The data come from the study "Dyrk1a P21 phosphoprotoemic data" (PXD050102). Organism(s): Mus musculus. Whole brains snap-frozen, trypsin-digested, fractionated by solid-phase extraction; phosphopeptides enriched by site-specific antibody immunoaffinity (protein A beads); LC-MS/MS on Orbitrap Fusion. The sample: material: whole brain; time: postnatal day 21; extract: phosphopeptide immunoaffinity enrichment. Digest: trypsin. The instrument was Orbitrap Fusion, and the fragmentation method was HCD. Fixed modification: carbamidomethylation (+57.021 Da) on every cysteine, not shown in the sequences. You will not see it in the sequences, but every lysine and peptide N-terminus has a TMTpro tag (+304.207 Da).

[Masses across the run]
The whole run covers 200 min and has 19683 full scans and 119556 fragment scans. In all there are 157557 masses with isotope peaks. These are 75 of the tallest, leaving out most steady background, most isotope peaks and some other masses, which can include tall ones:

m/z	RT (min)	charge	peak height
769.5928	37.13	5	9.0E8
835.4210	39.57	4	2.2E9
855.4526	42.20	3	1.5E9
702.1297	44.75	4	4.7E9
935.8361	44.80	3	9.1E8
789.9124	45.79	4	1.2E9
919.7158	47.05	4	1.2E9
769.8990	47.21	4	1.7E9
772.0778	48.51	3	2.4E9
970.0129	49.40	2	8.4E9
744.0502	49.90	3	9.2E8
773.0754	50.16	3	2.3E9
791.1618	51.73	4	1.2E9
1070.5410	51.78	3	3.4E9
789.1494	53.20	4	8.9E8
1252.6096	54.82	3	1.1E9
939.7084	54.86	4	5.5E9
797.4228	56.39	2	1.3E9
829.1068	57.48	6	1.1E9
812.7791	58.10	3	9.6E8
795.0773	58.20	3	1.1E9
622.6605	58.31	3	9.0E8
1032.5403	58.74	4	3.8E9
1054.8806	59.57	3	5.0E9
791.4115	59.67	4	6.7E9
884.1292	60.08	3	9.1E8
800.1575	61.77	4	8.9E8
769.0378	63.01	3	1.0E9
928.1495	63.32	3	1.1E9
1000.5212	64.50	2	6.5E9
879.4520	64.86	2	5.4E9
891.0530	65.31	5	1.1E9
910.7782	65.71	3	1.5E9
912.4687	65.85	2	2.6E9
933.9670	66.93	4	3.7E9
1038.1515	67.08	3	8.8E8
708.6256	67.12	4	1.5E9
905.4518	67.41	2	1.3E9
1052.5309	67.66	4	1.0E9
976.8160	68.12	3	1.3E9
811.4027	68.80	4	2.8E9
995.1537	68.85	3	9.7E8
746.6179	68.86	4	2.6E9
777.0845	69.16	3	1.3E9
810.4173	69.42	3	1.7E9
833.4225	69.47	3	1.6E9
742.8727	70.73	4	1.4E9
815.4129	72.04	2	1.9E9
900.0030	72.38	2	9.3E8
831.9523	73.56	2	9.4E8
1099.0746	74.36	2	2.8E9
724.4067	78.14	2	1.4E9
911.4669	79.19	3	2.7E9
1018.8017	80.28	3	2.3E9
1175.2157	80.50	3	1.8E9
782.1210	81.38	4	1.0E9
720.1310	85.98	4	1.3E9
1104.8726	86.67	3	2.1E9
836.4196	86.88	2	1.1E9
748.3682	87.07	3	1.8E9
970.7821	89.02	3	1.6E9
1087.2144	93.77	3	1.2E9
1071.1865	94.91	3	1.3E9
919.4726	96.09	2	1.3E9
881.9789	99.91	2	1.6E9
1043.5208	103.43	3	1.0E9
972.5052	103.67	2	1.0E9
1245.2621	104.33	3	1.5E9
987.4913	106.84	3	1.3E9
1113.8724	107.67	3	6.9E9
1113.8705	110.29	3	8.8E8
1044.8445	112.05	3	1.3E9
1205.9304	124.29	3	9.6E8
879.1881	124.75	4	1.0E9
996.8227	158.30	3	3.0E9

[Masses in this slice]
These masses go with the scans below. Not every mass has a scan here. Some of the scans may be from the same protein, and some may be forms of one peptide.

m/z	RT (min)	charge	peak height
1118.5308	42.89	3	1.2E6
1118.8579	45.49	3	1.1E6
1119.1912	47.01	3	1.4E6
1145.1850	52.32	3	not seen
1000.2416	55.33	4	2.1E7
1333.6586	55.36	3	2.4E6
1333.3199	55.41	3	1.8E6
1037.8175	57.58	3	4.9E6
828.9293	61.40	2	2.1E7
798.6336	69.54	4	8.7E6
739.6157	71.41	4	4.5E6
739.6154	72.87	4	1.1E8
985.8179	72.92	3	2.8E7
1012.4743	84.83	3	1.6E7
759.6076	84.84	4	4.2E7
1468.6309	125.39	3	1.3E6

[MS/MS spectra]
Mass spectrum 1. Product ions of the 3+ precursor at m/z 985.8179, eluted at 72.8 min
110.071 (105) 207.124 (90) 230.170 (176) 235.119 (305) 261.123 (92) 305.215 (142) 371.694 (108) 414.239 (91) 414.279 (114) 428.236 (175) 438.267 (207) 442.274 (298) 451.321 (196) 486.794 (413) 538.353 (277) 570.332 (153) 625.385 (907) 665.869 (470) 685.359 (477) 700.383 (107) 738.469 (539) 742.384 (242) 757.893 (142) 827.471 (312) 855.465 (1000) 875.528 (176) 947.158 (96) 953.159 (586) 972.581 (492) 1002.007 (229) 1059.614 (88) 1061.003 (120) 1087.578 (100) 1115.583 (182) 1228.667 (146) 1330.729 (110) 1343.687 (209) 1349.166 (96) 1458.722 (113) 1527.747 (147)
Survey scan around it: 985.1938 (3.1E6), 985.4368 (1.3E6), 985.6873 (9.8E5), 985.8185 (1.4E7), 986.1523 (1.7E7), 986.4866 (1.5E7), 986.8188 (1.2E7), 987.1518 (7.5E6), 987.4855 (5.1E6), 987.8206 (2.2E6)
Peak assignments: 451.321 -> y1; 538.353 -> y2; 625.385 -> y3; 738.469 -> y4; 875.528 -> y5; 438.267 -> y5^2+; 972.581 -> y6; 486.794 -> y6^2+; 1059.614 -> y7; 1330.729 -> y10; 665.869 -> y10^2+; 442.274 -> b1; 570.332 -> b2; 685.359 -> b3; 742.384 -> b4; 371.694 -> b4^2+; 855.465 -> b5; 428.236 -> b5^2+; 1115.583 -> b7; 1228.667 -> b8; 1343.687 -> b9; 1458.722 -> b10; 700.383 -> y11-H3PO4^2+; 757.893 -> y12-H3PO4^2+; 1002.007 -> y16-H3PO4^2+; 1527.747 -> b11-H3PO4; 414.279 -> a1; 827.471 -> a5; 953.159 -> prec-H3PO4^3+; 207.124 -> int PH-CO; 235.119 -> int PH; 261.123 -> int PY; 110.071 -> imm(H); 305.215 -> intact tag
Proposed sequence: HQDGLPYIDDS(+79.97)PSSSPHLSSK (confidence 99%)

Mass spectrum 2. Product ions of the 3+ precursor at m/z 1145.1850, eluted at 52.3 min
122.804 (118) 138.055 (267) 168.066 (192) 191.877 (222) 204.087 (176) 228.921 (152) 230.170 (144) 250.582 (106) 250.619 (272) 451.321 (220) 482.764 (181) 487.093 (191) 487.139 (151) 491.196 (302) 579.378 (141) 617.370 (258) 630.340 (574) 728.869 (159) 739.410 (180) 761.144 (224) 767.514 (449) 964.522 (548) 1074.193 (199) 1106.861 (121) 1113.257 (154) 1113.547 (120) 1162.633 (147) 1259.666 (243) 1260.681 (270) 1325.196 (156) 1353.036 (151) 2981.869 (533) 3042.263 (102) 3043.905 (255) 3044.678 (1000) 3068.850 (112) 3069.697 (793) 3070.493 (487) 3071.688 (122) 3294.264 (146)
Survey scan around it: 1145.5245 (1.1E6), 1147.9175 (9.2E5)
Peak assignments: 451.321 -> y1; 579.378 -> y2; 739.410 -> y3; 964.522 -> y5; 482.764 -> y5^2+; 1162.633 -> y7; 1259.666 -> y8; 630.340 -> y8^2+; 617.370 -> b3-H3PO4
Proposed sequence: SRS(+79.97)PSQNSQQSFDSSS(+79.97)PPTPQCQK (confidence 30%); or SRS(+79.97)PSQNSQQSFDS(+79.97)SSPPTPQCQK (confidence 5%); or S(+79.97)RSPSQNSQQSFDSSS(+79.97)PPTPQCQK (confidence 5%); or SRS(+79.97)PSQNSQQS(+79.97)FDSSSPPTPQCQK (confidence 5%)
The doubt is over which residue is modified.

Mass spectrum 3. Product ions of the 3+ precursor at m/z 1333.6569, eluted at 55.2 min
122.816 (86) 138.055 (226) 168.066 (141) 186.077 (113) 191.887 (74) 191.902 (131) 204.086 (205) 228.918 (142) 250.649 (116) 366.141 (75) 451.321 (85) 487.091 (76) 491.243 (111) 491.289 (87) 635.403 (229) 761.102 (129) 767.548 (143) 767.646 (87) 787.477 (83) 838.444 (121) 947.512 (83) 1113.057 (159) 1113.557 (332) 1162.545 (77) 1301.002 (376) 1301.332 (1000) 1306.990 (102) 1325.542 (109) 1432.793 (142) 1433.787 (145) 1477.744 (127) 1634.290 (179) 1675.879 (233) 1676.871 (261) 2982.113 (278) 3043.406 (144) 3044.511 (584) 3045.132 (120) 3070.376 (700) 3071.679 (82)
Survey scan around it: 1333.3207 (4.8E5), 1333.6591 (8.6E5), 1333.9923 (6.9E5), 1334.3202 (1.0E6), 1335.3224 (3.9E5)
Peak assignments: 451.321 -> y1; 635.403 -> y3; 787.477 -> b5; 491.289 -> b7^2+; 1432.793 -> b12; 1675.879 -> b15; 838.444 -> b15^2+; 947.512 -> y7-H3PO4; 1113.057 -> y19-H3PO4^2+; 1113.557 -> y19-H3PO4^2+ isotope; 1433.787 -> b12 isotope; 1676.871 -> b15 isotope
Proposed sequence: ASAPRPPPAPADGADPAPVEESEARPDGEGS(+79.97)PSK via the M+1 peak (confidence 55%)

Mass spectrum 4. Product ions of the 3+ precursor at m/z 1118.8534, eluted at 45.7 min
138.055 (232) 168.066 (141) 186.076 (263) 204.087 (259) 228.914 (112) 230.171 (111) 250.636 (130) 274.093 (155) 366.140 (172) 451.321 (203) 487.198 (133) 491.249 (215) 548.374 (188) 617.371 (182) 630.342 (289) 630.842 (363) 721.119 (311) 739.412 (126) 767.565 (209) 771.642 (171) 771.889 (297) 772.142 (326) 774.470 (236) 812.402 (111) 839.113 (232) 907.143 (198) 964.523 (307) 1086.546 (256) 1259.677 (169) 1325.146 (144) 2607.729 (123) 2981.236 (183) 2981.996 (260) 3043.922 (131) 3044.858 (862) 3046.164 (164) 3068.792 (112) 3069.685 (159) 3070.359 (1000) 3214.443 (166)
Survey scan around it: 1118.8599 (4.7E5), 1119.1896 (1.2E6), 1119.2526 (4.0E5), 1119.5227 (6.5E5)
Peak assignments: 451.321 -> y1; 739.412 -> y3; 964.523 -> y5; 1259.677 -> y8; 630.342 -> y8^2+; 812.402 -> b4; 617.371 -> b3-H3PO4; 630.842 -> y8^2+ isotope
Proposed sequence: SRS(+79.97)PSQNSQQSFDSSSPPTPQCQK via the M+1 peak (confidence 35%); or SRSPSQNSQQSFDSSS(+79.97)PPTPQCQK via the M+1 peak (confidence 10%); or S(+79.97)RSPSQN(+0.98)SQQSFDSSSPPTPQCQK (confidence 10%); or S(+79.97)RSPSQNSQQSFDSSSPPTPQCQK via the M+1 peak (confidence 10%)

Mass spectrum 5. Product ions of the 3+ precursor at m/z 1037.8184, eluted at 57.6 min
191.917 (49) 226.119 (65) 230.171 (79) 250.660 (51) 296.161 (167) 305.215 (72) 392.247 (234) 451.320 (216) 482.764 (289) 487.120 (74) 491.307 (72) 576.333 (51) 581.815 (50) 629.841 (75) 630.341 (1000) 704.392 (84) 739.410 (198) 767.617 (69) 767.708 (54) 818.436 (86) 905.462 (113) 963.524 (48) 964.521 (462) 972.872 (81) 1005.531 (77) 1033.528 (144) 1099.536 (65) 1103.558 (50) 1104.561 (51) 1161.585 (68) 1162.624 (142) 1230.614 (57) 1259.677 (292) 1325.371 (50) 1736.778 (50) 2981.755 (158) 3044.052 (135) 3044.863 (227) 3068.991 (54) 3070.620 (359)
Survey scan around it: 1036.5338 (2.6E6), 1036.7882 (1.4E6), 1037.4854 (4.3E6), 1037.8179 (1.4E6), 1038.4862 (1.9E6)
Peak assignments: 451.320 -> y1; 739.410 -> y3; 964.521 -> y5; 482.764 -> y5^2+; 1162.624 -> y7; 581.815 -> y7^2+; 1259.677 -> y8; 630.341 -> y8^2+; 392.247 -> b1; 576.333 -> b3; 704.392 -> b4; 818.436 -> b5; 905.462 -> b6; 1033.528 -> b7; 1161.585 -> b8; 1230.614 -> b9-H2O; 1005.531 -> a7; 226.119 -> int PQ; 296.161 -> int PPT; 305.215 -> intact tag
Proposed sequence: SPSQNSQQSFDSSS(+79.97)PPTPQCQK via the M+1 peak (confidence 40%); or SPSQNSQQS(+79.97)FDSSSPPTPQCQK via the M+1 peak (confidence 25%); or SPSQNSQQSFDS(+79.97)SSPPTPQCQK via the M+1 peak (confidence 15%); or SPSQNSQQSFDSS(+79.97)SPPTPQCQK via the M+1 peak (confidence 10%)
The doubt is over which residue is modified.

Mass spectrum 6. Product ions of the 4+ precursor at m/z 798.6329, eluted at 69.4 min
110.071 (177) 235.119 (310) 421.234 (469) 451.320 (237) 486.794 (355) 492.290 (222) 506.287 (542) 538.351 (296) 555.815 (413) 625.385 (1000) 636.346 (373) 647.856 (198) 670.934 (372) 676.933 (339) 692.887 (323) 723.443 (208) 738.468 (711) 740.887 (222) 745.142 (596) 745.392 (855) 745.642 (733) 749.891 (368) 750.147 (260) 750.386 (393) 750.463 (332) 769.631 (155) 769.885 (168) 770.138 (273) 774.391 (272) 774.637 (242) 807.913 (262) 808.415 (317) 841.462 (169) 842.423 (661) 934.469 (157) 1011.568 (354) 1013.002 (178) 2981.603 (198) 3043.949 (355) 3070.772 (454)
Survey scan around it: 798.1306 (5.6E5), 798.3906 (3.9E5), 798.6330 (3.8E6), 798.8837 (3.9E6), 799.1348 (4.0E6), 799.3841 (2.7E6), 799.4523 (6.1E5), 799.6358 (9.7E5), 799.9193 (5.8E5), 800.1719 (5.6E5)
Against scan 1, this peptide measures about 236.07 Da heavier. Recurring here: scan 1's y1, y2, y3, y4 and y6^2+.
Peak assignments: 451.320 -> y1; 538.351 -> y2; 625.385 -> y3; 738.468 -> y4; 486.794 -> y6^2+; 841.462 -> b4; 421.234 -> b4^2+; 1011.568 -> b6; 506.287 -> b6^2+; 636.346 -> b8^2+; 692.887 -> b9^2+; 807.913 -> b11^2+; 842.423 -> b12-H3PO4^2+; 934.469 -> b14-H3PO4^2+; 235.119 -> int PH; 110.071 -> imm(H); 808.415 -> b11^2+ isotope
Proposed sequence: RHQDGLPYIDDS(+79.97)PSSS(+79.97)PHLSSK (confidence 80%); or RHQDGLPYIDDS(+79.97)PSS(+79.97)SPHLSSK (confidence 15%)
The doubt is over which residue is modified.

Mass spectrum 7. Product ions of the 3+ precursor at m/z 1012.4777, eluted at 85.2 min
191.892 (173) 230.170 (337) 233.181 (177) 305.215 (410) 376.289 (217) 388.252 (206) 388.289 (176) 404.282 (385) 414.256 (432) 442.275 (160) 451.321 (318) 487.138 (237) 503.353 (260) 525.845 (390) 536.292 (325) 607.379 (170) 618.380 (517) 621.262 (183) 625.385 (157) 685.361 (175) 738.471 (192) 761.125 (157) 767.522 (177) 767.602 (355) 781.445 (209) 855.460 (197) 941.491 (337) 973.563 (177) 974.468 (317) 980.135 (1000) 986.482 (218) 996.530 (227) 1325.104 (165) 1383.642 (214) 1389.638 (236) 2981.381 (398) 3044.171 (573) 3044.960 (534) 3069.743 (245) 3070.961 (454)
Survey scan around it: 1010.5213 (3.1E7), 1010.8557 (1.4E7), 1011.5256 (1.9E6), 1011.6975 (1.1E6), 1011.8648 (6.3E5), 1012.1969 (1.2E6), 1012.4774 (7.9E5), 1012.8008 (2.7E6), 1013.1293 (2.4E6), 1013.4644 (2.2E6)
Peak assignments: 451.321 -> y1; 625.385 -> y3; 738.471 -> y4; 442.275 -> b1; 685.361 -> b3; 855.460 -> b5; 607.379 -> y3-H2O; 305.215 -> intact tag
Proposed sequence: HQDGLPYIDDS(+79.97)PSSS(+79.97)PHLSSK (confidence 20%); or HQDGLPY(+79.97)IDDSPSSS(+79.97)PHLSSK (confidence 15%); or HQDGLPY(+79.97)IDDS(+79.97)PSSSPHLSSK (confidence 10%); or HQDGLPYIDDSPSS(+79.97)S(+79.97)PHLSSK (confidence 10%)
The doubt is over which residue is modified.

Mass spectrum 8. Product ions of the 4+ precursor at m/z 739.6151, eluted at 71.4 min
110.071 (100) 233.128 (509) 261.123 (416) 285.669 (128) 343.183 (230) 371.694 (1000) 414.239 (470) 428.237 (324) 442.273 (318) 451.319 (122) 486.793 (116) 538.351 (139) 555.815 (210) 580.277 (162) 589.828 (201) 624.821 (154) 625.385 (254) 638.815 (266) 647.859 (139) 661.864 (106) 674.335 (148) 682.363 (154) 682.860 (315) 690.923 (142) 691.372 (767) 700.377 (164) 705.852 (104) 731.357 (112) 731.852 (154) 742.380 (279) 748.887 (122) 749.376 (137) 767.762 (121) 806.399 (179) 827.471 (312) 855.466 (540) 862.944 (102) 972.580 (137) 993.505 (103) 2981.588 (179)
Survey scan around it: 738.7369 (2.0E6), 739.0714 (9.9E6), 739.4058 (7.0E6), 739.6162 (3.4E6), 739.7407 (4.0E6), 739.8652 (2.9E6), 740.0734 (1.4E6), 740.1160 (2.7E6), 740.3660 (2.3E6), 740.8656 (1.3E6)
The same neutral mass as scan 1, at another charge. A modification may sit on another residue here, which would move the fragments between the two sites. Recurring here: scan 1's b4^2+, b5, b5^2+, y1, y2, y3, y6 and y6^2+.
Peak assignments: 451.319 -> y1; 538.351 -> y2; 625.385 -> y3; 972.580 -> y6; 486.793 -> y6^2+; 705.852 -> y10^2+; 442.273 -> b1; 285.669 -> b2^2+; 343.183 -> b3^2+; 742.380 -> b4; 371.694 -> b4^2+; 855.466 -> b5; 428.237 -> b5^2+; 700.377 -> y11-H3PO4^2+; 827.471 -> a5; 233.128 -> int PY-CO; 261.123 -> int PY; 110.071 -> imm(H)
Proposed sequence: HQDGLPYIDDSPSSS(+79.97)PHLSSK (confidence 60%); or HQDGLPYIDDSPS(+79.97)SSPHLSSK (confidence 15%); or HQDGLPYIDDSPSS(+79.97)SPHLSSK (confidence 15%)
The doubt is over which residue is modified.

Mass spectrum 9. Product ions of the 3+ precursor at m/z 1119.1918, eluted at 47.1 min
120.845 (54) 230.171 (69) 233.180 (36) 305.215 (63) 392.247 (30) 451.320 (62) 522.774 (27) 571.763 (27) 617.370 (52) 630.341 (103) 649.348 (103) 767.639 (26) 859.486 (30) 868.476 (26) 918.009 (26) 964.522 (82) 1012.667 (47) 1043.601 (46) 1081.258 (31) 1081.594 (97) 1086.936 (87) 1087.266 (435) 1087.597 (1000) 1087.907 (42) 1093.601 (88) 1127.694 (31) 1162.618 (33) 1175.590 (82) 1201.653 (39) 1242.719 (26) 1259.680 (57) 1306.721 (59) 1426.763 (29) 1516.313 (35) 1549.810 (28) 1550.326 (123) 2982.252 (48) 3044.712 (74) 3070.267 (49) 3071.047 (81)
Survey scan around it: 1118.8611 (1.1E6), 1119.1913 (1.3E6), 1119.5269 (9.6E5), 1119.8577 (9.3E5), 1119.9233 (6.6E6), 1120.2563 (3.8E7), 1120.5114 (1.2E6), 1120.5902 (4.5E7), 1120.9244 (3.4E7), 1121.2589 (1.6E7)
Peak assignments: 451.320 -> y1; 964.522 -> y5; 1162.618 -> y7; 1259.680 -> y8; 630.341 -> y8^2+; 392.247 -> b1; 617.370 -> b3-H2O; 522.774 -> b7-NH3^2+; 305.215 -> intact tag
Proposed sequence: SRSPSQNSQQSFDSSS(+79.97)PPTPQCQK via the M+2 peak (confidence 30%); or SRS(+79.97)PSQNSQQSFDSSSPPTPQCQK via the M+2 peak (confidence 10%); or SRSPSQNSQQSFDS(+79.97)SSPPTPQCQK via the M+2 peak (confidence 5%); or SRSPSQNSQQSFDSS(+79.97)SPPTPQCQK via the M+2 peak (confidence 5%)
The doubt is over which residue is modified.

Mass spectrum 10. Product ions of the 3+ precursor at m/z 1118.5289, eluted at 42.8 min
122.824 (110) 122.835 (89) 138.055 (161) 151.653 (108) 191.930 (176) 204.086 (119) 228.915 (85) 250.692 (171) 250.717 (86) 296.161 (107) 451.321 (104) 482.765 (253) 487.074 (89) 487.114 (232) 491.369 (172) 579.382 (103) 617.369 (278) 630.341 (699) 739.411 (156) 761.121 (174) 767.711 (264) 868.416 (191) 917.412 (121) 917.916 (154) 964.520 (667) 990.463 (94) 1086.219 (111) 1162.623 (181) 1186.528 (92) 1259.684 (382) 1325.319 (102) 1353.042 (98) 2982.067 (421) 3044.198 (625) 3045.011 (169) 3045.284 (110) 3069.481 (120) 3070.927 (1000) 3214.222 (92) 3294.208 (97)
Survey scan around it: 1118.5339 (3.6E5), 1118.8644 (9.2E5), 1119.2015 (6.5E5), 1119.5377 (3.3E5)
Peak assignments: 451.321 -> y1; 579.382 -> y2; 739.411 -> y3; 964.520 -> y5; 482.765 -> y5^2+; 1162.623 -> y7; 1259.684 -> y8; 630.341 -> y8^2+; 917.412 -> b13^2+; 617.369 -> b3-H3PO4; 868.416 -> b13-H3PO4^2+; 1186.528 -> b19-H2O^2+; 296.161 -> int PPT; 917.916 -> b13^2+ isotope
Proposed sequence: SRS(+79.97)PSQNSQQSFDSSSPPTPQCQK (confidence 45%); or S(+79.97)RSPSQNSQQSFDSSSPPTPQCQK (confidence 15%); or SRSPSQNSQQS(+79.97)FDSSSPPTPQCQK (confidence 15%); or SRSPSQNS(+79.97)QQSFDSSSPPTPQCQK (confidence 10%)
The doubt is over which residue is modified.

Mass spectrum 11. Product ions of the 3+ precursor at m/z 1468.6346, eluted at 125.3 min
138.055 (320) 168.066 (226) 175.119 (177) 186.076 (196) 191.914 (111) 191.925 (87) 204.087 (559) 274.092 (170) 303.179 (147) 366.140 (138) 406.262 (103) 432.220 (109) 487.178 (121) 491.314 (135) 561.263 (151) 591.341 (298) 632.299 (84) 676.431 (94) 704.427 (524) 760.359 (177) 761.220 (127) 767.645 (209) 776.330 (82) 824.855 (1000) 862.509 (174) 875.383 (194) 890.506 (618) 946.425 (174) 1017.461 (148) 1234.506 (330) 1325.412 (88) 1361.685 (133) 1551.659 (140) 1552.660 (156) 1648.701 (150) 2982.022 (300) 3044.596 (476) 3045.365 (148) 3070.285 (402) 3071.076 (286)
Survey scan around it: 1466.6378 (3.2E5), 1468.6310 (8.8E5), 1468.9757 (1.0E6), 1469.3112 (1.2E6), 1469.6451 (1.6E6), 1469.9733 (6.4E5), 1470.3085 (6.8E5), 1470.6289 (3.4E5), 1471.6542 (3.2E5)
Peak assignments: 175.119 -> y1; 303.179 -> y2; 432.220 -> y3; 561.263 -> y4; 632.299 -> y5; 760.359 -> y6; 875.383 -> y7; 946.425 -> y8; 1017.461 -> y9; 1234.506 -> y11; 1551.659 -> y14; 776.330 -> y14^2+; 1648.701 -> y15; 824.855 -> y15^2+; 406.262 -> b1; 591.341 -> b3; 704.427 -> b4; 890.506 -> b5; 676.431 -> a4; 862.509 -> a5; 1552.660 -> y14 isotope
Proposed sequence: TGQIWPSDGDSTFQGEADSSFGT(+79.97)PPGYGCAADQAEEQR (confidence 20%); or TGQIWPSDGDSTFQGEADS(+79.97)SFGTPPGYGCAADQAEEQR (confidence 20%); or TGQIWPSDGDSTFQGEADSS(+79.97)FGTPPGYGCAADQAEEQR (confidence 20%); or TGQIWPSDGDS(+79.97)TFQGEADSSFGTPPGYGCAADQAEEQR (confidence 15%)
The doubt is over which residue is modified.

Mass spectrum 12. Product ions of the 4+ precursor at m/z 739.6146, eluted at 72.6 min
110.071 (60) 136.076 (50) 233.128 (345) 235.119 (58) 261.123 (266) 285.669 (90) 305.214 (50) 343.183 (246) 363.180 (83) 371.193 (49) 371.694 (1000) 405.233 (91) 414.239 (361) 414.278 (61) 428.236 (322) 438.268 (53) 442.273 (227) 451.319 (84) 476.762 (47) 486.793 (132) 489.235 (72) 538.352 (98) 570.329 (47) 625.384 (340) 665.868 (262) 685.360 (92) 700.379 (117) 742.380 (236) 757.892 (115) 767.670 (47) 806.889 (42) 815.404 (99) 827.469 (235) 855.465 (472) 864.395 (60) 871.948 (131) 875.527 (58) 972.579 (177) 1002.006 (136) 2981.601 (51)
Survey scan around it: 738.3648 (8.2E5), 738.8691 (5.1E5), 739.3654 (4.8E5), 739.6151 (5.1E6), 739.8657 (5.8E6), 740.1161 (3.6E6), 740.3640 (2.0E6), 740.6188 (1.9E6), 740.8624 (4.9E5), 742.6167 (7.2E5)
Same neutral mass as scan 1, at another charge and at about the same time. Shared peaks include scan 1's y1, y2, y3, y5, y5^2+, y6, y6^2+ and y10^2+.
Peak assignments: 451.319 -> y1; 538.352 -> y2; 625.384 -> y3; 875.527 -> y5; 438.268 -> y5^2+; 972.579 -> y6; 486.793 -> y6^2+; 665.868 -> y10^2+; 864.395 -> y13^2+; 442.273 -> b1; 570.329 -> b2; 285.669 -> b2^2+; 685.360 -> b3; 343.183 -> b3^2+; 742.380 -> b4; 371.694 -> b4^2+; 855.465 -> b5; 428.236 -> b5^2+; 476.762 -> b6^2+; 700.379 -> y11-H3PO4^2+; 757.892 -> y12-H3PO4^2+; 815.404 -> y13-H3PO4^2+; 871.948 -> y14-H3PO4^2+; 1002.006 -> y16-H3PO4^2+; 363.180 -> b4-NH3^2+; 414.278 -> a1; 827.469 -> a5; 233.128 -> int PY-CO; 235.119 -> int PH; 261.123 -> int PY; 489.235 -> int PYID; 110.071 -> imm(H); 136.076 -> imm(Y); 305.214 -> intact tag
Proposed sequence: HQDGLPYIDDS(+79.97)PSSSPHLSSK (confidence 95%)

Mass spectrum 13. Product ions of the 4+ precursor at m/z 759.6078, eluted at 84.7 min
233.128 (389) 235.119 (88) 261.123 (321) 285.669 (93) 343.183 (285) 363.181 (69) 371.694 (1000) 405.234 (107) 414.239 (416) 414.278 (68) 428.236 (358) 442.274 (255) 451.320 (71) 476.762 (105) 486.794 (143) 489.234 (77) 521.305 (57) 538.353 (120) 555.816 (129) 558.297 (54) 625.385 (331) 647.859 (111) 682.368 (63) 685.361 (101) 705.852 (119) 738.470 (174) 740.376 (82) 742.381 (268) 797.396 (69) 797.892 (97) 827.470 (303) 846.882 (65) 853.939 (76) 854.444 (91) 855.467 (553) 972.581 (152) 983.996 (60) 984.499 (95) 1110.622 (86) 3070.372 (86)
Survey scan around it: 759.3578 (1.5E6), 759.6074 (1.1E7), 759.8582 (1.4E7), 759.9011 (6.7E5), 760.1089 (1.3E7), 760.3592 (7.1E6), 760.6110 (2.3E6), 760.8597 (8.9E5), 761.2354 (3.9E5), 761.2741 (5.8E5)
Against scan 1, the neutral mass is about 79.97 Da heavier. Shared peaks include that scan's b5, b5^2+, y1, y2, y3, y4, y6 and y6^2+. Moved by the same mass, divided by the ion's charge: scan 1's y10^2+ to 705.852.
Peak assignments: 451.320 -> y1; 538.353 -> y2; 625.385 -> y3; 738.470 -> y4; 972.581 -> y6; 486.794 -> y6^2+; 705.852 -> y10^2+; 442.274 -> b1; 285.669 -> b2^2+; 685.361 -> b3; 343.183 -> b3^2+; 742.381 -> b4; 371.694 -> b4^2+; 855.467 -> b5; 428.236 -> b5^2+; 476.762 -> b6^2+; 558.297 -> b7^2+; 521.305 -> y7-H3PO4^2+; 363.181 -> b4-NH3^2+; 414.278 -> a1; 827.470 -> a5; 233.128 -> int PY-CO; 235.119 -> int PH; 261.123 -> int PY; 489.234 -> int PYID
Proposed sequence: HQDGLPYIDDS(+79.97)PSSS(+79.97)PHLSSK (confidence 95%)

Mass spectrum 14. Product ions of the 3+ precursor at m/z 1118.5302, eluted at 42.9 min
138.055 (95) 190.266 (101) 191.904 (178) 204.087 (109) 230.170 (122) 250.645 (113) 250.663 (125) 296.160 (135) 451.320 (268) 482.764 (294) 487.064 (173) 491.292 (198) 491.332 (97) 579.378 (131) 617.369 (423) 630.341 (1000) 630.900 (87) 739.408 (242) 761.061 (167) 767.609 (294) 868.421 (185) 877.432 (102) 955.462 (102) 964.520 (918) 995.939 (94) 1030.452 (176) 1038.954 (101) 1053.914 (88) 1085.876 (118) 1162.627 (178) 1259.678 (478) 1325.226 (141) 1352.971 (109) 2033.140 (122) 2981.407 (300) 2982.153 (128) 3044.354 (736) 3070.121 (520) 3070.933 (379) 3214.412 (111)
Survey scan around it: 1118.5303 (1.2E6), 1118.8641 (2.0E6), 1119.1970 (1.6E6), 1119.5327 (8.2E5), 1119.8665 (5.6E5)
Peak assignments: 451.320 -> y1; 579.378 -> y2; 739.408 -> y3; 964.520 -> y5; 482.764 -> y5^2+; 1162.627 -> y7; 1259.678 -> y8; 630.341 -> y8^2+; 617.369 -> b3-H3PO4; 868.421 -> b13-H3PO4^2+; 1038.954 -> b16-H2O^2+; 1085.876 -> prec-H3PO4^3+; 296.160 -> int PPT
Proposed sequence: SRS(+79.97)PSQNSQQSFDSSSPPTPQCQK (confidence 45%); or SRSPSQNSQQS(+79.97)FDSSSPPTPQCQK (confidence 10%); or S(+79.97)RSPSQNSQQSFDSSSPPTPQCQK (confidence 10%); or SRSPSQNS(+79.97)QQSFDSSSPPTPQCQK (confidence 10%)
The doubt is over which residue is modified.

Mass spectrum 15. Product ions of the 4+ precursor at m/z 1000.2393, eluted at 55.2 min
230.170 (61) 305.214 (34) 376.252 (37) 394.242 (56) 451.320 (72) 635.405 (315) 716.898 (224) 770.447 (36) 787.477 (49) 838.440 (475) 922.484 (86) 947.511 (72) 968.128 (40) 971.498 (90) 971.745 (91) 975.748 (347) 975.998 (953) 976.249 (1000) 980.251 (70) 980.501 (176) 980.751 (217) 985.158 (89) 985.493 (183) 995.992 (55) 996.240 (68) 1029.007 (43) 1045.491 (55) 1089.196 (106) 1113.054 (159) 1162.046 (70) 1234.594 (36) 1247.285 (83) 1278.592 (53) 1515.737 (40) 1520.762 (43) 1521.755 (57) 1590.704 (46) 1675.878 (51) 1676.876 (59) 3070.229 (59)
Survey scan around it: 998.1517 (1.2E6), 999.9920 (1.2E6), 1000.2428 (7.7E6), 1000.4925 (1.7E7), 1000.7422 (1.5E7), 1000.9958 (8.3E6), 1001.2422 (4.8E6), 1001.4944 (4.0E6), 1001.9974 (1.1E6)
Peak assignments: 451.320 -> y1; 635.405 -> y3; 1045.491 -> y7; 1162.046 -> y19^2+; 376.252 -> b1; 787.477 -> b5; 394.242 -> b5^2+; 716.898 -> b12^2+; 1675.878 -> b15; 838.440 -> b15^2+; 922.484 -> b17^2+; 985.158 -> b27^3+; 947.511 -> y7-H3PO4; 1029.007 -> y17-H3PO4^2+; 1113.054 -> y19-H3PO4^2+; 1234.594 -> y22-H3PO4^2+; 770.447 -> b5-NH3; 975.748 -> prec-H3PO4^4+; 995.992 -> prec-NH3^4+; 305.214 -> intact tag; 975.998 -> prec-H3PO4^4+ isotope; 976.249 -> prec-H3PO4^4+ 2nd isotope; 985.493 -> b27^3+ isotope; 996.240 -> prec-NH3^4+ isotope; 1676.876 -> b15 isotope
Proposed sequence: ASAPRPPPAPADGADPAPVEESEARPDGEGS(+79.97)PSK (confidence 90%)

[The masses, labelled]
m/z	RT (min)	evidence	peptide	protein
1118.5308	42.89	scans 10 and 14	SRS(+79.97)PSQNSQQSFDSSSPPTPQCQK (site uncertain)	Bcr
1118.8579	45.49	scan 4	SRS(+79.97)PSQNSQQSFDSSSPPTPQCQK via the M+1 peak (only a guess)	Bcr, if the peptide is right
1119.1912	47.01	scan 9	SRSPSQNSQQSFDSSS(+79.97)PPTPQCQK via the M+2 peak (only a guess)	Bcr, if the peptide is right
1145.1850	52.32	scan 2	SRS(+79.97)PSQNSQQSFDSSS(+79.97)PPTPQCQK (only a guess)	Bcr, if the peptide is right
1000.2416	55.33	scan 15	ASAPRPPPAPADGADPAPVEESEARPDGEGS(+79.97)PSK	Bcr
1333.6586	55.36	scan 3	ASAPRPPPAPADGADPAPVEESEARPDGEGS(+79.97)PSK via the M+1 peak (uncertain)	Bcr, if the peptide is right
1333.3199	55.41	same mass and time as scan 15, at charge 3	ASAPRPPPAPADGADPAPVEESEARPDGEGS(+79.97)PSK	Bcr
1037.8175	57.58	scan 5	SPSQNSQQSFDSSS(+79.97)PPTPQCQK via the M+1 peak (site uncertain)	Bcr
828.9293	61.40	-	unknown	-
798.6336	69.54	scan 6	RHQDGLPYIDDS(+79.97)PSSS(+79.97)PHLSSK (site uncertain)	Bcr
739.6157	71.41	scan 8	HQDGLPYIDDSPSSS(+79.97)PHLSSK (site uncertain)	Bcr
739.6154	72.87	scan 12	HQDGLPYIDDS(+79.97)PSSSPHLSSK	Bcr
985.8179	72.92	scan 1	HQDGLPYIDDS(+79.97)PSSSPHLSSK	Bcr
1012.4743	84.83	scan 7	HQDGLPYIDDS(+79.97)PSSS(+79.97)PHLSSK (only a guess)	Bcr, if the peptide is right
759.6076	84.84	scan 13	HQDGLPYIDDS(+79.97)PSSS(+79.97)PHLSSK	Bcr
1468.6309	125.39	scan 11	TGQIWPSDGDSTFQGEADSSFGT(+79.97)PPGYGCAADQAEEQR (only a guess)	Bcr, if the peptide is right

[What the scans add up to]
- Scans 1, 5, 6, 8, 10, 12, 13 and 15: 5 peptides of Breakpoint cluster region protein (Bcr, Q6PAJ1). These scans cover residues 92-125, 369-392 and 450-471 of its 1270 residues. Scans 2, 3, 4, 7, 9, 11 and 14 may belong here too.